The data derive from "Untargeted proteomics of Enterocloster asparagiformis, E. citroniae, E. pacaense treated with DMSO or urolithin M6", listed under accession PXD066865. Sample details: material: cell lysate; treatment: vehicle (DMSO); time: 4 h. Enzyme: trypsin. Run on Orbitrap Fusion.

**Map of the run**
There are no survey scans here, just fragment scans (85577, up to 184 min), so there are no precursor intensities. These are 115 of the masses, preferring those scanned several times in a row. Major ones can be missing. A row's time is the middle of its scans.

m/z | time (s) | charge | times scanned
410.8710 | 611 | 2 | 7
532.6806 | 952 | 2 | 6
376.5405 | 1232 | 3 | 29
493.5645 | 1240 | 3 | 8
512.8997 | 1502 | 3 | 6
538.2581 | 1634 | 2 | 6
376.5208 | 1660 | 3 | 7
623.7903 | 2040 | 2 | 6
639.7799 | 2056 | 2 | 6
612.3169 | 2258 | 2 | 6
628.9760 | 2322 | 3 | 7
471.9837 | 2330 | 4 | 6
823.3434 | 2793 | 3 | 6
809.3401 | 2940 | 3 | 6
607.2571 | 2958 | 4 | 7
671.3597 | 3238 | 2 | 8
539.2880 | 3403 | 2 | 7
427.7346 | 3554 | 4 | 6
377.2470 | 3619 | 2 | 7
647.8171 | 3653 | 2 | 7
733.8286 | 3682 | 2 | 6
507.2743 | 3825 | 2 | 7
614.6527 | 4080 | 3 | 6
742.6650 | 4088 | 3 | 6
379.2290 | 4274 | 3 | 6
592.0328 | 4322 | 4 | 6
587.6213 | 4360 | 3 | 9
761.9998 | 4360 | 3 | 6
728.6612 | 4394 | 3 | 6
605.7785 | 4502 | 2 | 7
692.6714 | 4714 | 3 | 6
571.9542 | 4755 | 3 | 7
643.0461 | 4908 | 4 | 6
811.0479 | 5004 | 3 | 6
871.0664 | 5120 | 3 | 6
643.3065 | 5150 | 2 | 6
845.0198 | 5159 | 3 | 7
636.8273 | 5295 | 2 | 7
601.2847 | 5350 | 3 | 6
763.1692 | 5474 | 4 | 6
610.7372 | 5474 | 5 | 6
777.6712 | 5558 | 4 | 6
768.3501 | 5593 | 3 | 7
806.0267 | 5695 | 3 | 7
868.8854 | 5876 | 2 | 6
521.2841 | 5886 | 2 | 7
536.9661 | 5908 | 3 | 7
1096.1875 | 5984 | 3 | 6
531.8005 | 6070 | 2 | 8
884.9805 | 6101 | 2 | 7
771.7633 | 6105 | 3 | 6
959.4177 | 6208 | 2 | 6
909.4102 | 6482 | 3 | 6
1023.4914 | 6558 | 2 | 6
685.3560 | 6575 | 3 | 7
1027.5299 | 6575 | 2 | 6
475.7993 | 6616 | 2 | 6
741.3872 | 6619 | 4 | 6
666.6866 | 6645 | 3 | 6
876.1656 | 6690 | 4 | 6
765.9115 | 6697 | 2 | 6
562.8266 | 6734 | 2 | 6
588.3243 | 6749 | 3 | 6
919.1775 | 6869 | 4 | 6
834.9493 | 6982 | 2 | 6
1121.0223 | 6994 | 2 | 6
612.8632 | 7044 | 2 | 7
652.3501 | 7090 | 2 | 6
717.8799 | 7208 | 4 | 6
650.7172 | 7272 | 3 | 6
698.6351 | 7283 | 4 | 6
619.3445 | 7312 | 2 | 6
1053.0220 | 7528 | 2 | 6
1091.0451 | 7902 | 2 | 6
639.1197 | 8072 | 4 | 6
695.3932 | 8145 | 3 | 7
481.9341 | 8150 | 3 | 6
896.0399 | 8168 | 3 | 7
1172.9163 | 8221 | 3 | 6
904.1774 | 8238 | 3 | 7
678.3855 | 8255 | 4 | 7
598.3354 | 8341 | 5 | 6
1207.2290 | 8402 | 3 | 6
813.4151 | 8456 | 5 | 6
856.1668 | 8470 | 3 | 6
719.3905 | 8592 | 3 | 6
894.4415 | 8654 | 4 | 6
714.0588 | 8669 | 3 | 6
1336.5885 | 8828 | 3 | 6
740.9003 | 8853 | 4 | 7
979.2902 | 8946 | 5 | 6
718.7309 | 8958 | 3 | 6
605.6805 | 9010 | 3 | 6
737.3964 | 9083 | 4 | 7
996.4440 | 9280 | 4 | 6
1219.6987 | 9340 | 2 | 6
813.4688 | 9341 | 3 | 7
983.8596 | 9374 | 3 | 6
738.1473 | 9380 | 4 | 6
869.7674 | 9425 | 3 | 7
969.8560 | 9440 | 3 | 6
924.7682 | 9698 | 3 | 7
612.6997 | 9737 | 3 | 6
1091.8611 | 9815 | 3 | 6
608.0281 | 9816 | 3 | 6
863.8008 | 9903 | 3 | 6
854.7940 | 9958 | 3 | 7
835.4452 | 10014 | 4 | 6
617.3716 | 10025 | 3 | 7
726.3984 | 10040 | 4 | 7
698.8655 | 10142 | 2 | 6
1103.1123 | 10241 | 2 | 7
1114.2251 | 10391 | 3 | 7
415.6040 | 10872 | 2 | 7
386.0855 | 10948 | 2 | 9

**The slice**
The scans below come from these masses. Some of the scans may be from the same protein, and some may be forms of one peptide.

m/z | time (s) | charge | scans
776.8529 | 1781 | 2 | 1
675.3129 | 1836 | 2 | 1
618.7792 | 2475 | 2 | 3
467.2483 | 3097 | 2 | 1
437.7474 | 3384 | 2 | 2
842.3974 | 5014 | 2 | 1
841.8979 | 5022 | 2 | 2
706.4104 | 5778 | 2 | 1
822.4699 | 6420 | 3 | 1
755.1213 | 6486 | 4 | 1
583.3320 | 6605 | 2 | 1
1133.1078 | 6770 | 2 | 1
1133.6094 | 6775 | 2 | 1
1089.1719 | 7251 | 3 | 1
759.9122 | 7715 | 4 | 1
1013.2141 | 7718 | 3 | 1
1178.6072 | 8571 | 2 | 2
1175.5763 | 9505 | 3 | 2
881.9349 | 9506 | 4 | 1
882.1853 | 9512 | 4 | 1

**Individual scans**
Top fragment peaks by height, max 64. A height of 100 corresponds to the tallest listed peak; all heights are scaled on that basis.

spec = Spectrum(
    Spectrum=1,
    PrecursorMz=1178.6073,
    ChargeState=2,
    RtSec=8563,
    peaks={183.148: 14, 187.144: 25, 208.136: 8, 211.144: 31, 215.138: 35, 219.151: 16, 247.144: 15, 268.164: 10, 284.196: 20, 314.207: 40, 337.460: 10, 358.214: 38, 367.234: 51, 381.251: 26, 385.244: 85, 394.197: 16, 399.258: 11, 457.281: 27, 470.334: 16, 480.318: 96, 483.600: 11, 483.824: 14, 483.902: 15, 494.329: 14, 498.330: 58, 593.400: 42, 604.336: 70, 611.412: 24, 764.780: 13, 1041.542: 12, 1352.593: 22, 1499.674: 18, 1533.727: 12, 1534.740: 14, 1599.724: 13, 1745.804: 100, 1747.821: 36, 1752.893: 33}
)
Fragment annotation: 183.148: internal LP-CO | 187.144: a2 | 211.144: internal LP | 215.138: b2 | 219.151: internal FV-CO | 247.144: internal FV | 284.196: internal IVA | 314.207: b3 | 358.214: internal PLF | 367.234: b4-H2O | 385.244: b4 | 394.197: y3 | 457.281: internal PLFV | 470.334: a5 | 480.318: b5-H2O | 498.330: b5 | 593.400: b6-H2O | 604.336: y5 | 611.412: b6 | 1533.727: y13 | 1534.740: y13 iso1 | 1745.804: y15 | 1752.893: b16
Top candidate: TIVALLPDSGDRYYSTPLFVE
Chance of being right: 90%
Source protein: Cysteine synthase (cysK, A0ABV1D1Q1, Enterocloster hominis)

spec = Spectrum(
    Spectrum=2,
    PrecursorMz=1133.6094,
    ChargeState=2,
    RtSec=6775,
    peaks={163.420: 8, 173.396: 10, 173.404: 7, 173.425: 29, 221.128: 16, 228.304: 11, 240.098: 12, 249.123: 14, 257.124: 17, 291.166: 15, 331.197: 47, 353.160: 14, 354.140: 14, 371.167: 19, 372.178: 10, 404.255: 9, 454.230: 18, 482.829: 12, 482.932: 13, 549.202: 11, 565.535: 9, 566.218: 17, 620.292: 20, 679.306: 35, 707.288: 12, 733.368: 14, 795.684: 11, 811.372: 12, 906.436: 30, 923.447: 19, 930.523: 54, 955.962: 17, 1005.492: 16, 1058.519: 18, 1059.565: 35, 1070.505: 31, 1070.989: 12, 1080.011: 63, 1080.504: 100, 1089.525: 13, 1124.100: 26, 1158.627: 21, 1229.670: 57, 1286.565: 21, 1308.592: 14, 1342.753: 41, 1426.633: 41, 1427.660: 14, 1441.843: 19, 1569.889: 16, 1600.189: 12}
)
Fragment annotation: 240.098: b2-NH3 | 257.124: b2 | 291.166: y3 | 353.160: b3-H2O | 354.140: b3-NH3 | 371.167: b3 | 404.255: y4 | 454.230: internal PDIQ | 566.218: b5-NH3 | 679.306: b6-NH3 | 906.436: b8-NH3 | 923.447: b8 | 930.523: y10 | 1059.565: y11 | 1124.100: parent-H2O++ | 1158.627: y12 | 1229.670: y13 | 1342.753: y14 | 1569.889: y16
Top candidate: QQNPDIQVIAVEPATSAVLSGK picked at isotope +1
Chance of being right: 99%
Source protein: Cysteine synthase (cysK, A0ABV1D1Q1, Enterocloster hominis)

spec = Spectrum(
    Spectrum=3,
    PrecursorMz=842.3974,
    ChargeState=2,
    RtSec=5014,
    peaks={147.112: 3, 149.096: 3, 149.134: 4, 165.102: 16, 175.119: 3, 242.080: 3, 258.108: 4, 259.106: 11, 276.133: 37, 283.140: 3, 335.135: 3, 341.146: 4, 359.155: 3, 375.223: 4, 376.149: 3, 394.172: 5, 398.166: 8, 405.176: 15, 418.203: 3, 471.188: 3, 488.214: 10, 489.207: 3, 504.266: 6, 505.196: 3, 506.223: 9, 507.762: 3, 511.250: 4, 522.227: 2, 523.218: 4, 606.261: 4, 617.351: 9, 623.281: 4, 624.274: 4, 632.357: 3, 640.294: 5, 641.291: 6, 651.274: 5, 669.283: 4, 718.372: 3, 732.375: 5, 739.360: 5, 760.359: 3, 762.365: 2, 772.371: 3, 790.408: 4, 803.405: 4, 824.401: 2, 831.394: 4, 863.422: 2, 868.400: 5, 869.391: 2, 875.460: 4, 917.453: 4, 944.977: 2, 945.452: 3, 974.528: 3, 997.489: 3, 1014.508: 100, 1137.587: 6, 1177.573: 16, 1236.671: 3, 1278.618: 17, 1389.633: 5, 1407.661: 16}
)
Fragment annotation: 147.112: y1 | 258.108: internal QE | 259.106: b2-NH3 | 276.133: b2 | 283.140: internal PNA | 341.146: internal QET-H2O | 359.155: internal QET | 375.223: y3 | 398.166: internal PNAD | 405.176: b3 | 488.214: b4-H2O | 504.266: y4 | 506.223: b4 | 507.762: y9++ | 511.250: internal PNADI | 617.351: y5 | 640.294: internal PNADIE | 641.291: a5 | 651.274: b5-H2O | 669.283: b5 | 732.375: y6 | 803.405: y7 | 917.453: y8 | 997.489: y9-NH3 | 1014.508: y9 | 1177.573: y10 | 1278.618: y11 | 1389.633: b12-H2O
Top candidate: FQETYPNADIEVEK picked at isotope +1
Chance of being right: 99%
Source protein: ABC transporter, solute-binding protein (CLOSTASPAR_03726, C0D385, [Clostridium] asparagiforme)

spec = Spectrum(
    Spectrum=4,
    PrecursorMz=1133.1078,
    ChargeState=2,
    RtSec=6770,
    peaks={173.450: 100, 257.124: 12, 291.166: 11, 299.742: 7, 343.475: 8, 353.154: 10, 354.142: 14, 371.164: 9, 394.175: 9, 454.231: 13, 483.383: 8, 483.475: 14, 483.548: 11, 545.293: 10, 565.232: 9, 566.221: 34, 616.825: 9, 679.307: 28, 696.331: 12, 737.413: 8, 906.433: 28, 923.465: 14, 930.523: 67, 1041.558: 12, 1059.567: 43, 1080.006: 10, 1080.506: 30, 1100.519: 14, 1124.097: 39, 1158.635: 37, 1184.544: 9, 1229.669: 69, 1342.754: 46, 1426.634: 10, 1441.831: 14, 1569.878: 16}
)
Fragment annotation: 257.124: b2 | 291.166: y3 | 353.154: b3-H2O | 354.142: b3-NH3 | 371.164: b3 | 454.231: internal PDIQ | 565.232: b5-H2O | 566.221: b5-NH3 | 679.307: b6-NH3 | 696.331: b6 | 906.433: b8-NH3 | 923.465: b8 | 930.523: y10 | 1041.558: y11-H2O | 1059.567: y11 | 1124.097: parent-H2O++ | 1158.635: y12 | 1229.669: y13 | 1342.754: y14 | 1441.831: y15 | 1569.878: y16
Top candidate: QQNPDIQVIAVEPATSAVLSGK
Chance of being right: 90%
Source protein: Cysteine synthase (cysK, A0ABV1D1Q1, Enterocloster hominis)

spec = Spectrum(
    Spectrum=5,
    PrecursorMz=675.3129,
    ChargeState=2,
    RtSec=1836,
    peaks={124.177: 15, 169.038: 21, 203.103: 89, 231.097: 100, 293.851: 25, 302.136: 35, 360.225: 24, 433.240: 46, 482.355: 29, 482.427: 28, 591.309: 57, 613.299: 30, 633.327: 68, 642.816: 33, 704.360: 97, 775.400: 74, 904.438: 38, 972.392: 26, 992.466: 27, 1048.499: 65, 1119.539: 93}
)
Fragment annotation: 203.103: a2 | 231.097: b2 | 302.136: b3 | 360.225: y4 | 633.327: y7 | 704.360: y8 | 775.400: y9 | 904.438: y10 | 972.392: b11-H2O | 1048.499: y12 | 1119.539: y13
Top candidate: TEAGSEAAGDTAAAK
Chance of being right: 99%
Source protein: ABC transporter, solute-binding protein (CLOSTASPAR_03726, C0D385, [Clostridium] asparagiforme)

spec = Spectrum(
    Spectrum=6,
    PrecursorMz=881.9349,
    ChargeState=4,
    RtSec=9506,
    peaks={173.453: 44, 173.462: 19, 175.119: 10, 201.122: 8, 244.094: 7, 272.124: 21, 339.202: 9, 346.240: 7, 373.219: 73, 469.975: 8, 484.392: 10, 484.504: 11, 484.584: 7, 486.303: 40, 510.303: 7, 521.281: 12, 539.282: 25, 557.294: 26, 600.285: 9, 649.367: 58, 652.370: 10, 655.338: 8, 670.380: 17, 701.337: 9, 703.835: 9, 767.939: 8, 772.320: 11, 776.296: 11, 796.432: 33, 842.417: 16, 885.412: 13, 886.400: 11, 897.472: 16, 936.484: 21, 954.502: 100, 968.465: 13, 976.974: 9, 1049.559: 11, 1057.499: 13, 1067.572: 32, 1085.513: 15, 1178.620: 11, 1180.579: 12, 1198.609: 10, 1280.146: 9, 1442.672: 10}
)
Fragment annotation: 175.119: y1 | 244.094: internal QD | 272.124: b3 | 373.219: y3 | 486.303: y4 | 539.282: b6-H2O | 557.294: b6 | 649.367: y5 | 652.370: b7-H2O | 670.380: b7 | 796.432: y6 | 842.417: b9 | 897.472: y7 | 936.484: y8-H2O | 954.502: y8 | 976.974: y18-H2O++ | 1085.513: b11 | 1178.620: y10-NH3 | 1198.609: b12
Top candidate: EAAITALGDWGLQDIQSGAEDTSQLGTFYLPTR
Chance of being right: 90%
Source protein: ABC transporter, solute-binding protein (CLOSTASPAR_03726, C0D385, [Clostridium] asparagiforme)

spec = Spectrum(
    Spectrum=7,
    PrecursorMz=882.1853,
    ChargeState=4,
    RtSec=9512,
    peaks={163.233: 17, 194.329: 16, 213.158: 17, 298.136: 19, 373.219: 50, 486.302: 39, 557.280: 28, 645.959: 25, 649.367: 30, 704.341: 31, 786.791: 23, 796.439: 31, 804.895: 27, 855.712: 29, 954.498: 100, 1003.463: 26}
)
Fragment annotation: 373.219: y3 | 486.302: y4 | 649.367: y5 | 796.439: y6 | 954.498: y8
Top candidate: EAAITALGDWGLQDIQSGAEDTSQLGTFYLPTR picked at isotope +1
Chance of being right: 60%
Lower-ranked matches: other - 40%
Source protein: ABC transporter, solute-binding protein (CLOSTASPAR_03726, C0D385, [Clostridium] asparagiforme), if the peptide is right

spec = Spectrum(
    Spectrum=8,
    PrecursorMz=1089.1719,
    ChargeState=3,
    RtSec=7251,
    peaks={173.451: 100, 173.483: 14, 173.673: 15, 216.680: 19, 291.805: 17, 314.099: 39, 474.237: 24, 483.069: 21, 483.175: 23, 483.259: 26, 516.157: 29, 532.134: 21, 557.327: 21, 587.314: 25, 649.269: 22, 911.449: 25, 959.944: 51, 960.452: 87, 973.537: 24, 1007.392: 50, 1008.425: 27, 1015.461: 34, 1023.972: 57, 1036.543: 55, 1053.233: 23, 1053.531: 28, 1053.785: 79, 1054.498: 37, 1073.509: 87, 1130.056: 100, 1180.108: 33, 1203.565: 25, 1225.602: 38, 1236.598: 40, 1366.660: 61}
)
Fragment annotation: 314.099: b3-H2O | 516.157: b5-H2O | 557.327: y5 | 587.314: internal PYNVI | 959.944: y18++ | 960.452: y18++ iso1 | 1007.392: b9 | 1015.461: y19-NH3++ | 1023.972: y19++ | 1073.509: y20++ | 1130.056: y21++ | 1225.602: y11 | 1236.598: y23++ | 1366.660: y25++
Top candidate: DSESDPYNVIVQGDSFMGVTTHSQNPELAK
Chance of being right: 90%
Source protein: ABC transporter, solute-binding protein (CLOSTASPAR_03726, C0D385, [Clostridium] asparagiforme)

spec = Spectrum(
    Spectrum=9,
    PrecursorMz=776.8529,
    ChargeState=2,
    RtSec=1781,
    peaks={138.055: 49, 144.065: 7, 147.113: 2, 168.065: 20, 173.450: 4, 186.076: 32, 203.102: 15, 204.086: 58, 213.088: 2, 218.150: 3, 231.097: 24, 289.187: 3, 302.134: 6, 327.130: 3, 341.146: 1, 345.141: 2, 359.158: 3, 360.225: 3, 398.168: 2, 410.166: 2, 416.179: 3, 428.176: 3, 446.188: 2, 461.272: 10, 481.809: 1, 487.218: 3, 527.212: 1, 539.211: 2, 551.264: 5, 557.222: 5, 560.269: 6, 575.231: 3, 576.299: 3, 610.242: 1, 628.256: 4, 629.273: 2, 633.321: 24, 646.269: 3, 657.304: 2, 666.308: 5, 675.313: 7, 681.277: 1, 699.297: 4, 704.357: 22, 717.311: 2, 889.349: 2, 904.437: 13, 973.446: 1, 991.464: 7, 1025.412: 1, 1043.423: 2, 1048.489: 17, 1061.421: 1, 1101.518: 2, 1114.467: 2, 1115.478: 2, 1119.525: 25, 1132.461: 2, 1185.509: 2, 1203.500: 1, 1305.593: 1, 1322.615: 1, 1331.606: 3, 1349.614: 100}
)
Fragment annotation: 138.055: HexNAc fragment oxonium | 144.065: HexNAc fragment oxonium | 147.113: y1 | 168.065: HexNAc-2H2O oxonium | 186.076: HexNAc-H2O oxonium | 203.102: a2 | 204.086: HexNAc oxonium | 213.088: b2-H2O | 218.150: y2 | 231.097: b2 | 289.187: y3 | 302.134: b3 | 341.146: b4-H2O | 345.141: internal EAGS | 359.158: b4 | 360.225: y4 | 428.176: b5-H2O | 446.188: b5 | 461.272: y5 | 551.264: y13-H2O++ | 557.222: b6-H2O | 560.269: y13++ | 575.231: b6 | 576.299: y6 | 628.256: b7-H2O | 633.321: y7 | 646.269: b7 | 675.313: Y0++ | 699.297: b8-H2O | 704.357: y8 | 717.311: b8 | 889.349: b10 | 904.437: y10 | 973.446: y11-H2O | 991.464: y11 | 1043.423: b12-H2O | 1048.489: y12 | 1101.518: y13-H2O | 1114.467: b13-H2O | 1115.478: b13-H2O iso1 | 1119.525: y13 | 1185.509: b14-H2O | 1203.500: b14 | 1349.614: Y0
Top candidate: TEAGSEAAGDTAAAK + O-linked sugar of composition HexNAc1 (+203.079 Da) (site open)
Chance of being right: 90%
Source protein: ABC transporter, solute-binding protein (CLOSTASPAR_03726, C0D385, [Clostridium] asparagiforme)

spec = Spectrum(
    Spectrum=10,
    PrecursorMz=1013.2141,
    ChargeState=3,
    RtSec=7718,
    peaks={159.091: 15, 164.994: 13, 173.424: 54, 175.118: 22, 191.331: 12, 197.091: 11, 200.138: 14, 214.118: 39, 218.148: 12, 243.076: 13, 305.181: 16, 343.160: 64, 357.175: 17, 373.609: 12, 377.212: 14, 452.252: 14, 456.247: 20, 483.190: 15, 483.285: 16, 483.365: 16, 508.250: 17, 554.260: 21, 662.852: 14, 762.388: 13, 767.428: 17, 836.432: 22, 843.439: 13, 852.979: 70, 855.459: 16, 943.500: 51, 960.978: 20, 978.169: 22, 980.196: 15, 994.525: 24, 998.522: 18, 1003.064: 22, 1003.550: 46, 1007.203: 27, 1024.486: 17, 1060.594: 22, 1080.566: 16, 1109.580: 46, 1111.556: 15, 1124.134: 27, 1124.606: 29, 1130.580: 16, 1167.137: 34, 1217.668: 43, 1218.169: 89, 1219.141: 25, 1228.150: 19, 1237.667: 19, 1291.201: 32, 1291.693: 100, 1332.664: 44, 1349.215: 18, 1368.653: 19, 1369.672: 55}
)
Fragment annotation: 197.091: b2-NH3 | 200.138: y2-H2O | 214.118: b2 | 218.148: y2 | 305.181: y3 | 343.160: b3 | 357.175: internal NEL | 452.252: y4 | 456.247: b4 | 662.852: y12++ | 767.428: y7 | 852.979: y16++ | 994.525: y19-NH3++ | 1003.064: y19++ | 1007.203: parent-NH3+++ | 1109.580: y10 | 1167.137: y23++ | 1217.668: b12 | 1228.150: b24-NH3++ | 1237.667: y11 | 1291.201: y25++ | 1291.693: y25++ iso1 | 1332.664: b13
Top candidate: VNELFTSGALGKDPLGLSKDQVTTLFSAK picked at isotope +1
Chance of being right: 99%
Source protein: ABC transporter, solute-binding protein (CLOSTASPAR_03726, C0D385, [Clostridium] asparagiforme)

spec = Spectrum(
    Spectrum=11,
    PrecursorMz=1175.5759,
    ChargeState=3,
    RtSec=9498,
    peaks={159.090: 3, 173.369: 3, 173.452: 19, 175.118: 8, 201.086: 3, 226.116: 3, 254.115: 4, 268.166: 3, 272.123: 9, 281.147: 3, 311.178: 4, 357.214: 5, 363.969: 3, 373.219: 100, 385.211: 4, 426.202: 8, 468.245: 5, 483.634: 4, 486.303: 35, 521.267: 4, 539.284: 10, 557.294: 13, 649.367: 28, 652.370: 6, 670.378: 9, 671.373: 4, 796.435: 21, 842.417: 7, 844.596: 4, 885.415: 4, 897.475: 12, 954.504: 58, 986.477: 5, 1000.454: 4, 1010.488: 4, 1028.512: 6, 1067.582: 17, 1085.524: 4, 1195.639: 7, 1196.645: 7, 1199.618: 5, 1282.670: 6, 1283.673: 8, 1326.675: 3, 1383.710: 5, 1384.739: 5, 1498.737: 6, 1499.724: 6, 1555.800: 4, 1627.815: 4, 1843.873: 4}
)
The same neutral mass as scan 6, in a different charge state and at about the same time. Shared peaks include that scan's b11, y1, y3, y4, y5, y6, y7 and y8.
Fragment annotation: 159.090: imm W | 175.118: y1 | 201.086: b2 | 254.115: b3-H2O | 272.123: b3 | 357.214: a4 | 373.219: y3 | 385.211: b4 | 468.245: b5-H2O | 486.303: y4 | 539.284: b6-H2O | 557.294: b6 | 649.367: y5 | 652.370: b7-H2O | 670.378: b7 | 796.435: y6 | 842.417: b9 | 897.475: y7 | 954.504: y8 | 1010.488: b10-H2O | 1028.512: b10 | 1067.582: y9 | 1085.524: b11 | 1195.639: y10 | 1196.645: y10 iso1 | 1282.670: y11 | 1283.673: y11 iso1 | 1326.675: b13 | 1383.710: y12 | 1498.737: y13 | 1627.815: y14
Top candidate: EAAITALGDWGLQDIQSGAEDTSQLGTFYLPTR
Chance of being right: 99%
Source protein: ABC transporter, solute-binding protein (CLOSTASPAR_03726, C0D385, [Clostridium] asparagiforme)

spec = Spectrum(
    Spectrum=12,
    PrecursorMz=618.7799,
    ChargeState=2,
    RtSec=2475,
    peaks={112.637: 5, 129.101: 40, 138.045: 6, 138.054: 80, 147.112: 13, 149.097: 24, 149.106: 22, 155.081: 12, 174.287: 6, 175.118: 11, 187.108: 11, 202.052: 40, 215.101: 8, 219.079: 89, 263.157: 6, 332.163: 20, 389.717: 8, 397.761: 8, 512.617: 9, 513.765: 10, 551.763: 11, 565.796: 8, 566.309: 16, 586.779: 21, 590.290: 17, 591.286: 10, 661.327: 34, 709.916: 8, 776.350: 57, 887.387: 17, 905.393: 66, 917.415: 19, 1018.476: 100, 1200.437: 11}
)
Fragment annotation: 155.081: b2-CH4SO | 175.118: y1 | 219.079: b2 | 332.163: b3 | 586.779: parent-CH4SO++ | 590.290: y5 | 661.327: y6 | 776.350: y7 | 887.387: y8-H2O | 905.393: y8 | 1018.476: y9
Top candidate: AM[Oxidation]IEDAEQTGR
Chance of being right: 99%
Source protein: Cysteine synthase (cysK, A0ABV1D1Q1, Enterocloster hominis)

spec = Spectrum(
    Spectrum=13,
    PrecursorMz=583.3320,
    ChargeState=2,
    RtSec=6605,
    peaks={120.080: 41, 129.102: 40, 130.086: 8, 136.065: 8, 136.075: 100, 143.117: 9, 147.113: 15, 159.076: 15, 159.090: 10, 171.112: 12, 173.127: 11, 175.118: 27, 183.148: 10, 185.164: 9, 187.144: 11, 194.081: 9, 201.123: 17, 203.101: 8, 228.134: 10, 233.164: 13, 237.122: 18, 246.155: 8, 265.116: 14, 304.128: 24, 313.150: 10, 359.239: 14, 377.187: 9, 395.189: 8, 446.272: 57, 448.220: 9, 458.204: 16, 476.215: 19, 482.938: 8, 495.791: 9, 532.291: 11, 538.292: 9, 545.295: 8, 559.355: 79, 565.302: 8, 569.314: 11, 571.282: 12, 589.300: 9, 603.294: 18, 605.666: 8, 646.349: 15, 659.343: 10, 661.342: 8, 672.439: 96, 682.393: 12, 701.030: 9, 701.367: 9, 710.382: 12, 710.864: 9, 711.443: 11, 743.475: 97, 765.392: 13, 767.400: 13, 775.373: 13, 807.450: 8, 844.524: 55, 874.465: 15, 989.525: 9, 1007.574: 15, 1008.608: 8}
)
Fragment annotation: 136.075: imm Y | 159.076: b2 | 173.127: internal LS-CO | 175.118: y1 | 201.123: internal LS | 237.122: internal TY-CO | 246.155: y2 | 265.116: internal TY | 304.128: b3-H2O | 359.239: y3 | 446.272: y4 | 476.215: b5-H2O | 559.355: y5 | 589.300: b6-H2O | 672.439: y6 | 743.475: y7 | 844.524: y8
Top candidate: GTYTALLSLAR
Chance of being right: 99%
Source protein: Tetratricopeptide repeat protein (CLOSTASPAR_05647, C0D8P8, [Clostridium] asparagiforme)

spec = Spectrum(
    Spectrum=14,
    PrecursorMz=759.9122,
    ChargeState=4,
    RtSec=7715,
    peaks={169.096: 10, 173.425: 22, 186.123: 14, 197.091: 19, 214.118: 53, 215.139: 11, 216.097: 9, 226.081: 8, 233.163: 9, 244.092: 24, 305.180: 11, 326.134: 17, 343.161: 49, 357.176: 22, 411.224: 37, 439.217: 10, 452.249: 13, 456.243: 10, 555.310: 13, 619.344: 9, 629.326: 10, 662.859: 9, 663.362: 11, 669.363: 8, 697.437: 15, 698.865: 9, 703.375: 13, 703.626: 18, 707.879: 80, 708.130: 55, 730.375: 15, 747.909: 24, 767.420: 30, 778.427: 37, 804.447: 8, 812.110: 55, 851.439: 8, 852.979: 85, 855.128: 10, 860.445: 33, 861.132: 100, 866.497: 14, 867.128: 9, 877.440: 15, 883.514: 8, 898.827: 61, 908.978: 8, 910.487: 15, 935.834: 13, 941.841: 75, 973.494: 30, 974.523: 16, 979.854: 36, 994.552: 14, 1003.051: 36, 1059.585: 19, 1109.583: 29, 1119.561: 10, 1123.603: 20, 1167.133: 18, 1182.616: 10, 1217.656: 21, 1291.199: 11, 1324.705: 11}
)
Fragment annotation: 186.123: a2 | 197.091: b2-NH3 | 214.118: b2 | 215.139: internal TL | 216.097: internal SGA | 226.081: internal NE-H2O | 244.092: internal NE | 305.180: y3 | 326.134: b3-NH3 | 343.161: b3 | 357.176: internal NEL | 439.217: b4-NH3 | 452.249: y4 | 456.243: b4 | 619.344: y11++ | 662.859: y12++ | 663.362: y12++ iso1 | 747.909: y14++ | 767.420: y7 | 778.427: y23+++ | 804.447: y15++ | 812.110: y24+++ | 852.979: y16++ | 861.132: y25+++ | 866.497: y8 | 898.827: y26+++ | 910.487: y17++ | 941.841: y27+++ | 979.854: y28+++ | 994.552: y9 | 1003.051: y19++ | 1059.585: y20++ | 1109.583: y10 | 1167.133: y23++ | 1217.656: b12 | 1291.199: y25++ | 1324.705: y12
Top candidate: VNELFTSGALGKDPLGLSKDQVTTLFSAK
Chance of being right: 99%
Source protein: ABC transporter, solute-binding protein (CLOSTASPAR_03726, C0D385, [Clostridium] asparagiforme)

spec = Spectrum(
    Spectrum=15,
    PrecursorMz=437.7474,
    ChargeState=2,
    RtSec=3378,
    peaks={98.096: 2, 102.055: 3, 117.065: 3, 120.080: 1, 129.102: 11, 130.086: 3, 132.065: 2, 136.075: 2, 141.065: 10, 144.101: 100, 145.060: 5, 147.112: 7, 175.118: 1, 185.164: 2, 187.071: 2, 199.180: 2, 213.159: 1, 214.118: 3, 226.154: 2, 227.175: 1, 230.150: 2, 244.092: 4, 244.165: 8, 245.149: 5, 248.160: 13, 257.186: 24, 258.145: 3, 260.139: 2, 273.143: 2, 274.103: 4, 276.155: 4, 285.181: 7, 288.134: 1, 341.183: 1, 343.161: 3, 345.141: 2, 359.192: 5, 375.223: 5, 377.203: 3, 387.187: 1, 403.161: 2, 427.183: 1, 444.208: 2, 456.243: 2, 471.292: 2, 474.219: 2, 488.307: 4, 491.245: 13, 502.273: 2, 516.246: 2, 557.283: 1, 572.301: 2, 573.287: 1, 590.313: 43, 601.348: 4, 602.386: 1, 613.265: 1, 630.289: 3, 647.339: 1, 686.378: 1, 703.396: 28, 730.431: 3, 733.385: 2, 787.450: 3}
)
Fragment annotation: 102.055: imm E | 117.065: a2 | 129.102: y1-H2O | 130.086: y1-NH3 | 145.060: b2 | 147.112: y1 | 258.145: y2-H2O | 274.103: b3 | 276.155: y2 | 359.192: a4 | 375.223: y3 | 387.187: b4 | 488.307: y4 | 730.431: y6 | 787.450: y7
Top candidate: SGELLVEK
Chance of being right: 90%
Source protein: Tetratricopeptide repeat protein (CLOSTASPAR_05647, C0D8P8, [Clostridium] asparagiforme)

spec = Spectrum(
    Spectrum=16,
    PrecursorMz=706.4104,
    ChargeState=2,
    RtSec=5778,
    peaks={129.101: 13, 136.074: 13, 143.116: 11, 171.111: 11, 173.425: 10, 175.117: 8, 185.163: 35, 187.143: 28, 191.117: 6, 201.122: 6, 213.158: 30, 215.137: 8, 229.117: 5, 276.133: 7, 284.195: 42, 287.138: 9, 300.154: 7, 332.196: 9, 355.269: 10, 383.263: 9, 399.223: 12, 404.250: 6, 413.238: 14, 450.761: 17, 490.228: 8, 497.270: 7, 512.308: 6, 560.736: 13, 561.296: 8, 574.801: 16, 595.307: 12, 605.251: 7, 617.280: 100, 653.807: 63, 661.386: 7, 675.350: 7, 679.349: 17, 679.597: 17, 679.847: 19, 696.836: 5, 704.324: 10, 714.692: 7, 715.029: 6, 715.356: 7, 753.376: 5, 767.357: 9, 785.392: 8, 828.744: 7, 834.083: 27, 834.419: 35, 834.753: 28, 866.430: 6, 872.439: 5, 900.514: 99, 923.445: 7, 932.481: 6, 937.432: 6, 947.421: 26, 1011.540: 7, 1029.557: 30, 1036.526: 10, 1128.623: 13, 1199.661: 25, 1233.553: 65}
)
Fragment annotation: 129.101: y1-H2O | 185.163: a2 | 213.158: b2 | 284.195: b3 | 300.154: internal AVE | 355.269: a4 | 383.263: b4 | 404.250: y4 | 413.238: internal IAVE | 450.761: y10++ | 497.270: internal PAASAV | 512.308: b5 | 661.386: y7 | 900.514: y10 | 1011.540: y11-H2O | 1029.557: y11 | 1128.623: y12 | 1199.661: y13
Top candidate: VIAVEPAASAVLSGK
Chance of being right: 90%
Source protein: a variant or close relative of Cysteine synthase (cysK, A0ABV1D1Q1, Enterocloster hominis)

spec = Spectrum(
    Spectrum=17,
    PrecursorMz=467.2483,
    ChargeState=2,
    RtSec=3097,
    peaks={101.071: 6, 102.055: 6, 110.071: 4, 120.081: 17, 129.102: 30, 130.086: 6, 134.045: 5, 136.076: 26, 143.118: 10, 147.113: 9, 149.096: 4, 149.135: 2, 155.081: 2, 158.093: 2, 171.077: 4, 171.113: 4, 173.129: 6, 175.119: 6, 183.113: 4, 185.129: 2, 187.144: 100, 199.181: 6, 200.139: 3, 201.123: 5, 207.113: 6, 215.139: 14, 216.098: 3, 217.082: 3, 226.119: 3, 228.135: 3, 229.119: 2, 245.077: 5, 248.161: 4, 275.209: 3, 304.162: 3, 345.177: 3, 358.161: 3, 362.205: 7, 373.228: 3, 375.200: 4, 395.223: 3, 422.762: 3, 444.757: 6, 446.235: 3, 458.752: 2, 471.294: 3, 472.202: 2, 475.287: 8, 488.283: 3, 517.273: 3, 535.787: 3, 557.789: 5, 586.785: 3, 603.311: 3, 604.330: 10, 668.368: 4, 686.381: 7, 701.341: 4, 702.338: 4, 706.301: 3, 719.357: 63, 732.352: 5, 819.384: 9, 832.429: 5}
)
Fragment annotation: 102.055: imm E | 129.102: y1-H2O | 130.086: y1-NH3 | 147.113: y1 | 187.144: a2 | 200.139: internal LN-CO | 201.123: internal LD-CO | 215.139: b2 | 216.098: internal NT | 217.082: internal DE-CO | 228.135: internal LN | 229.119: internal LD | 245.077: internal DE | 248.161: y2 | 345.177: y3-NH3 | 358.161: internal LDE | 362.205: y3 | 472.202: internal DELN | 475.287: y4 | 604.330: y5 | 701.341: y6-H2O | 719.357: y6
Top candidate: TLDELNTK
Chance of being right: 99%
Source protein: ABC transporter, solute-binding protein (CLOSTASPAR_03726, C0D385, [Clostridium] asparagiforme)

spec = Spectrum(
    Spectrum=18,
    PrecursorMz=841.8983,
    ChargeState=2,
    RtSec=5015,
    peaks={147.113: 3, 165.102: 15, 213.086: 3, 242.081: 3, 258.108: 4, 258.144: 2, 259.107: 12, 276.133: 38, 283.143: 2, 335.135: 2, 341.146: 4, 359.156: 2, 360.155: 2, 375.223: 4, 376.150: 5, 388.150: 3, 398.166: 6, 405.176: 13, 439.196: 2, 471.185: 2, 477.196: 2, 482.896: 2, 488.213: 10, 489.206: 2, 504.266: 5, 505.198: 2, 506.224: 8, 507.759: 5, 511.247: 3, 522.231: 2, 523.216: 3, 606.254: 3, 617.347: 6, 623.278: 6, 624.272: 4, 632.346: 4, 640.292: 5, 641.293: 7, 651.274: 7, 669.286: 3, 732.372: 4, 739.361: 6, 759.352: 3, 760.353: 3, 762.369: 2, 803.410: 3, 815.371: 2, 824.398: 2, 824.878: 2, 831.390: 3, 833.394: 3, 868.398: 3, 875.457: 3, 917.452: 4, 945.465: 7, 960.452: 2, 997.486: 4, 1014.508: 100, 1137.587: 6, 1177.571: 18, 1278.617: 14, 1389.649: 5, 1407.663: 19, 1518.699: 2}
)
Fragment annotation: 147.113: y1 | 258.108: internal QE | 258.144: y2-H2O | 259.107: b2-NH3 | 276.133: b2 | 341.146: internal QET-H2O | 359.156: internal QET | 375.223: y3 | 388.150: b3-NH3 | 398.166: internal PNAD | 405.176: b3 | 488.213: b4-H2O | 504.266: y4 | 506.224: b4 | 507.759: y9++ | 511.247: internal PNADI | 617.347: y5 | 640.292: internal PNADIE | 641.293: a5 | 651.274: b5-H2O | 669.286: b5 | 732.372: y6 | 759.352: y13-H2O++ | 803.410: y7 | 917.452: y8 | 997.486: y9-NH3 | 1014.508: y9 | 1177.571: y10 | 1278.617: y11
Top candidate: FQETYPNADIEVEK
Chance of being right: 99%
Source protein: ABC transporter, solute-binding protein (CLOSTASPAR_03726, C0D385, [Clostridium] asparagiforme)

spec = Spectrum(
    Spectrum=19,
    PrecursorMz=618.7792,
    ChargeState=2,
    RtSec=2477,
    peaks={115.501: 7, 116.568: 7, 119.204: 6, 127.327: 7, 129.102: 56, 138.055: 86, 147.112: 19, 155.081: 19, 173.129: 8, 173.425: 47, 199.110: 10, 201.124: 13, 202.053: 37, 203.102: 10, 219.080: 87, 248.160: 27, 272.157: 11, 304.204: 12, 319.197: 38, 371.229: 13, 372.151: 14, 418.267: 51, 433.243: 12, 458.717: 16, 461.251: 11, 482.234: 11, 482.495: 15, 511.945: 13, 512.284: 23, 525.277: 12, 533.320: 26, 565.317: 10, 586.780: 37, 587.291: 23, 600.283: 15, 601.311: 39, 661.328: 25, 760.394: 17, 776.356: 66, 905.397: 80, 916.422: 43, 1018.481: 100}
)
Same precursor as scan 12 and at about the same time. The peaks in common include that scan's b2, y6, y7, y8 and y9.
Fragment annotation: 155.081: b2-CH4SO | 219.080: b2 | 461.251: y4 | 586.780: parent-CH4SO++ | 661.328: y6 | 776.356: y7 | 905.397: y8 | 1018.481: y9
Top candidate: AM[Oxidation]IEDAEQTGR
Chance of being right: 99%
Source protein: Cysteine synthase (cysK, A0ABV1D1Q1, Enterocloster hominis)

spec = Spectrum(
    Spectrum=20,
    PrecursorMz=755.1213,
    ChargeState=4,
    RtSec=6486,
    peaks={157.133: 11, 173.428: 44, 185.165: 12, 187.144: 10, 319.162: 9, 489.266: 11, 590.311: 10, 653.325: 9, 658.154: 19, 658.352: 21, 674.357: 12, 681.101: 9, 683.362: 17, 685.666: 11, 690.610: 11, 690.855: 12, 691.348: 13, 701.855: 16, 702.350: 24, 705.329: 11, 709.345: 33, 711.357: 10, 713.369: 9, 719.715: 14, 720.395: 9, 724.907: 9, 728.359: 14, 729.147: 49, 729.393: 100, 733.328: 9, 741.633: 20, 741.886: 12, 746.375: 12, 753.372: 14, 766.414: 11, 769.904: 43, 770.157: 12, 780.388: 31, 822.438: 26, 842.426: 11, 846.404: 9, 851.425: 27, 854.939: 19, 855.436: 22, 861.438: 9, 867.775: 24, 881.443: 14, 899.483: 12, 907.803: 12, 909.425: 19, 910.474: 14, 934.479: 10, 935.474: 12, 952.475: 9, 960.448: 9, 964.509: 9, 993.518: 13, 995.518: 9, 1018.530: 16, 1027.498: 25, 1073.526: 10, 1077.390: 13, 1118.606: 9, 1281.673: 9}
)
Fragment annotation: 319.162: y3 | 489.266: y5 | 705.329: b12-NH3++ | 709.345: y7 | 766.414: b6 | 780.388: y8 | 851.425: y9 | 881.443: b7 | 960.448: y19-NH3++ | 964.509: y10 | 1027.498: b18++
Top candidate: FKDYLVDLSDTEAAKNNELAAGYAVN[Deamidated]GK
Chance of being right: 80%
Lower-ranked matches: other - 20%
Source protein: ABC transporter, solute-binding protein (CLOSTASPAR_03726, C0D385, [Clostridium] asparagiforme), if the peptide is right

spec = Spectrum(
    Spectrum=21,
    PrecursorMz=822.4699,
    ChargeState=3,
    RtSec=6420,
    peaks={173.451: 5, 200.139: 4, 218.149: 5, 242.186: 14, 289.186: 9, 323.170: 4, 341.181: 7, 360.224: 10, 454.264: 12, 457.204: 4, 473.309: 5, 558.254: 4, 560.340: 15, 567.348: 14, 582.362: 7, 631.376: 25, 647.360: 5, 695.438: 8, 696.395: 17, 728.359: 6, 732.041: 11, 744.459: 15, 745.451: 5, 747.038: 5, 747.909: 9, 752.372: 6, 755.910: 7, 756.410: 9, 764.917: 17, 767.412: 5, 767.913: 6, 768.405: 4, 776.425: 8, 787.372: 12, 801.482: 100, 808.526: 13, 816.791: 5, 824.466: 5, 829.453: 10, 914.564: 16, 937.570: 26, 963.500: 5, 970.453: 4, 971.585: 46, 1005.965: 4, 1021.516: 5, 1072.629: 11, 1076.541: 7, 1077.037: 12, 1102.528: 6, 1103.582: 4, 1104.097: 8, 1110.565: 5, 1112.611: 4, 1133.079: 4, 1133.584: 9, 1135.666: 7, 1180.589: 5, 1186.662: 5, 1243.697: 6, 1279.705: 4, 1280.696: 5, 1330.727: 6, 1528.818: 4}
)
Fragment annotation: 200.139: y2-H2O | 218.149: y2 | 242.186: b2 | 289.186: y3 | 341.181: internal PGSV | 360.224: y4 | 454.264: internal PGSVI | 457.204: internal PTSGN | 473.309: y5 | 558.254: internal PTSGNT | 560.340: y6 | 567.348: internal PGSVII | 582.362: b6 | 631.376: y7 | 695.438: b7 | 744.459: y8 | 747.909: b15++ | 755.910: y17-H2O++ | 756.410: y17-NH3++ | 764.917: y17++ | 767.412: b16-H2O++ | 767.913: b16-NH3++ | 776.425: b16++ | 801.482: y9 | 808.526: b8 | 816.791: parent-NH3+++ | 914.564: y10 | 937.570: b9 | 971.585: y11 | 1072.629: y12 | 1104.097: y24-NH3++ | 1112.611: y24++ | 1135.666: b11 | 1186.662: y13 | 1243.697: y14 | 1330.727: y15 | 1528.818: y17
Top candidate: LKPGSVIIEPTSGNTGIGLASIAAAK
Chance of being right: 99%
Source protein: Cysteine synthase (cysK, A0ABV1D1Q1, Enterocloster hominis)

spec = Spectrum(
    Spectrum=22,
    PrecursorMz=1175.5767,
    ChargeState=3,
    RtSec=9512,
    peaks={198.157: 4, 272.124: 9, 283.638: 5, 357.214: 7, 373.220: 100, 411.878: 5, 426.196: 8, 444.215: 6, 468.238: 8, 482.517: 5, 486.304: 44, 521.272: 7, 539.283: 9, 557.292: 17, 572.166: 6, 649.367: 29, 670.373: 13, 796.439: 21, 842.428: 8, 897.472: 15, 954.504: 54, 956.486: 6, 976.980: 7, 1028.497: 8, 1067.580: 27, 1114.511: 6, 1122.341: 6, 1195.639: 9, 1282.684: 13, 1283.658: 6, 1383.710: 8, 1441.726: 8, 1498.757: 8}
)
Same neutral mass as scan 6, at another charge and at about the same time. Shared peaks include that scan's b7, b9, y3, y4, y5, y6, y7 and y8.
Fragment annotation: 272.124: b3 | 357.214: internal AAIT | 373.220: y3 | 468.238: b5-H2O | 486.304: y4 | 521.272: internal FYLP | 539.283: b6-H2O | 557.292: b6 | 649.367: y5 | 670.373: b7 | 796.439: y6 | 842.428: b9 | 897.472: y7 | 954.504: y8 | 976.980: y18-H2O++ | 1028.497: b10 | 1067.580: y9 | 1195.639: y10 | 1282.684: y11 | 1383.710: y12 | 1498.757: y13
Top candidate: EAAITALGDWGLQDIQSGAEDTSQLGTFYLPTR
Chance of being right: 99%
Source protein: ABC transporter, solute-binding protein (CLOSTASPAR_03726, C0D385, [Clostridium] asparagiforme)

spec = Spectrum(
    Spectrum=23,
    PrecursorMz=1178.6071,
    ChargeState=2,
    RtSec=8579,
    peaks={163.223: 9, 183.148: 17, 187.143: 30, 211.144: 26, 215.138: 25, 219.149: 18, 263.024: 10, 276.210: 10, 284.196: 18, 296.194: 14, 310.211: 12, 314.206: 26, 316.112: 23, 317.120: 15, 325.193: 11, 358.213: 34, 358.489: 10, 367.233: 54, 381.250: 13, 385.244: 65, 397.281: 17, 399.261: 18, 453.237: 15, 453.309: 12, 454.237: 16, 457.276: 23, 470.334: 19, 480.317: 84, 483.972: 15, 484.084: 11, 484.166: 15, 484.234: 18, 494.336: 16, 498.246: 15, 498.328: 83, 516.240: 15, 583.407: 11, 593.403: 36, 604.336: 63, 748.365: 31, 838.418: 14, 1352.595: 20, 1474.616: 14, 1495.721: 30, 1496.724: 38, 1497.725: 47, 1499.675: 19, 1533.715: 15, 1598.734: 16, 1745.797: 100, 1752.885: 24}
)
The same precursor as scan 1 and at about the same time. Shared peaks include scan 1's b2, b3, b4, b5, b16, y5, y13 and y15.
Fragment annotation: 183.148: internal LP-CO | 187.143: a2 | 211.144: internal LP | 215.138: b2 | 284.196: internal IVA | 296.194: b3-H2O | 314.206: b3 | 358.213: internal PLF | 367.233: b4-H2O | 385.244: b4 | 397.281: internal IVAL | 470.334: a5 | 480.317: b5-H2O | 498.328: b5 | 593.403: b6-H2O | 604.336: y5 | 1533.715: y13 | 1745.797: y15 | 1752.885: b16
Top candidate: TIVALLPDSGDRYYSTPLFVE
Chance of being right: 90%
Source protein: Cysteine synthase (cysK, A0ABV1D1Q1, Enterocloster hominis)

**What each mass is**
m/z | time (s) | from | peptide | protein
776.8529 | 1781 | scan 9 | TEAGSEAAGDTAAAK with O-linked sugar of composition HexNAc1 (+203.079 Da) (unlocalised) | ABC transporter, solute-binding protein (C0D385)
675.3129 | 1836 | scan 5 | TEAGSEAAGDTAAAK | ABC transporter, solute-binding protein (C0D385)
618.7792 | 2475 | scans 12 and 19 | AM[Oxidation]IEDAEQTGR | cysK
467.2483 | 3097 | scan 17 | TLDELNTK | ABC transporter, solute-binding protein (C0D385)
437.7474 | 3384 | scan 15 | SGELLVEK | Tetratricopeptide repeat protein (C0D8P8)
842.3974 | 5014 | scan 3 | FQETYPNADIEVEK picked at isotope +1 | ABC transporter, solute-binding protein (C0D385)
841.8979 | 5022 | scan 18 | FQETYPNADIEVEK | ABC transporter, solute-binding protein (C0D385)
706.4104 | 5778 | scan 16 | VIAVEPAASAVLSGK | a variant or close relative of cysK
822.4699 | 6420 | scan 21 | LKPGSVIIEPTSGNTGIGLASIAAAK | cysK
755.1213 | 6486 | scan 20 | FKDYLVDLSDTEAAKNNELAAGYAVN[Deamidated]GK (uncertain) | ABC transporter, solute-binding protein (C0D385), if the peptide is right
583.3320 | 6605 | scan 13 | GTYTALLSLAR | Tetratricopeptide repeat protein (C0D8P8)
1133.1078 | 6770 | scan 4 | QQNPDIQVIAVEPATSAVLSGK | cysK
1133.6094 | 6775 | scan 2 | QQNPDIQVIAVEPATSAVLSGK picked at isotope +1 | cysK
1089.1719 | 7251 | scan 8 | DSESDPYNVIVQGDSFMGVTTHSQNPELAK | ABC transporter, solute-binding protein (C0D385)
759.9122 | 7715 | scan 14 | VNELFTSGALGKDPLGLSKDQVTTLFSAK | ABC transporter, solute-binding protein (C0D385)
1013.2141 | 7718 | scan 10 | VNELFTSGALGKDPLGLSKDQVTTLFSAK picked at isotope +1 | ABC transporter, solute-binding protein (C0D385)
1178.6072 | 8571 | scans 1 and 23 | TIVALLPDSGDRYYSTPLFVE | cysK
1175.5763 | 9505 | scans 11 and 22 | EAAITALGDWGLQDIQSGAEDTSQLGTFYLPTR | ABC transporter, solute-binding protein (C0D385)
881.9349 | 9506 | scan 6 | EAAITALGDWGLQDIQSGAEDTSQLGTFYLPTR | ABC transporter, solute-binding protein (C0D385)
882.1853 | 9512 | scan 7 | EAAITALGDWGLQDIQSGAEDTSQLGTFYLPTR picked at isotope +1 (uncertain) | ABC transporter, solute-binding protein (C0D385), if the peptide is right

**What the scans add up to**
- Scans 1, 2, 4, 12, 16, 19, 21 and 23: 5 peptides of Cysteine synthase (cysK, A0ABV1D1Q1, Enterocloster hominis) or of its close relatives.
- Scans 3, 5, 6, 8, 9, 10, 11, 14, 17, 18 and 22: 6 peptides of ABC transporter, solute-binding protein (CLOSTASPAR_03726, C0D385, [Clostridium] asparagiforme). These scans cover residues 82-96, 126-139, 306-397 and 483-490 of its 501 residues. Scans 7 and 20 may belong here too.
- Scans 13 and 15: 2 peptides of Tetratricopeptide repeat protein (CLOSTASPAR_05647, C0D8P8, [Clostridium] asparagiforme). These scans cover residues 303-313 and 593-600 of its 872 residues.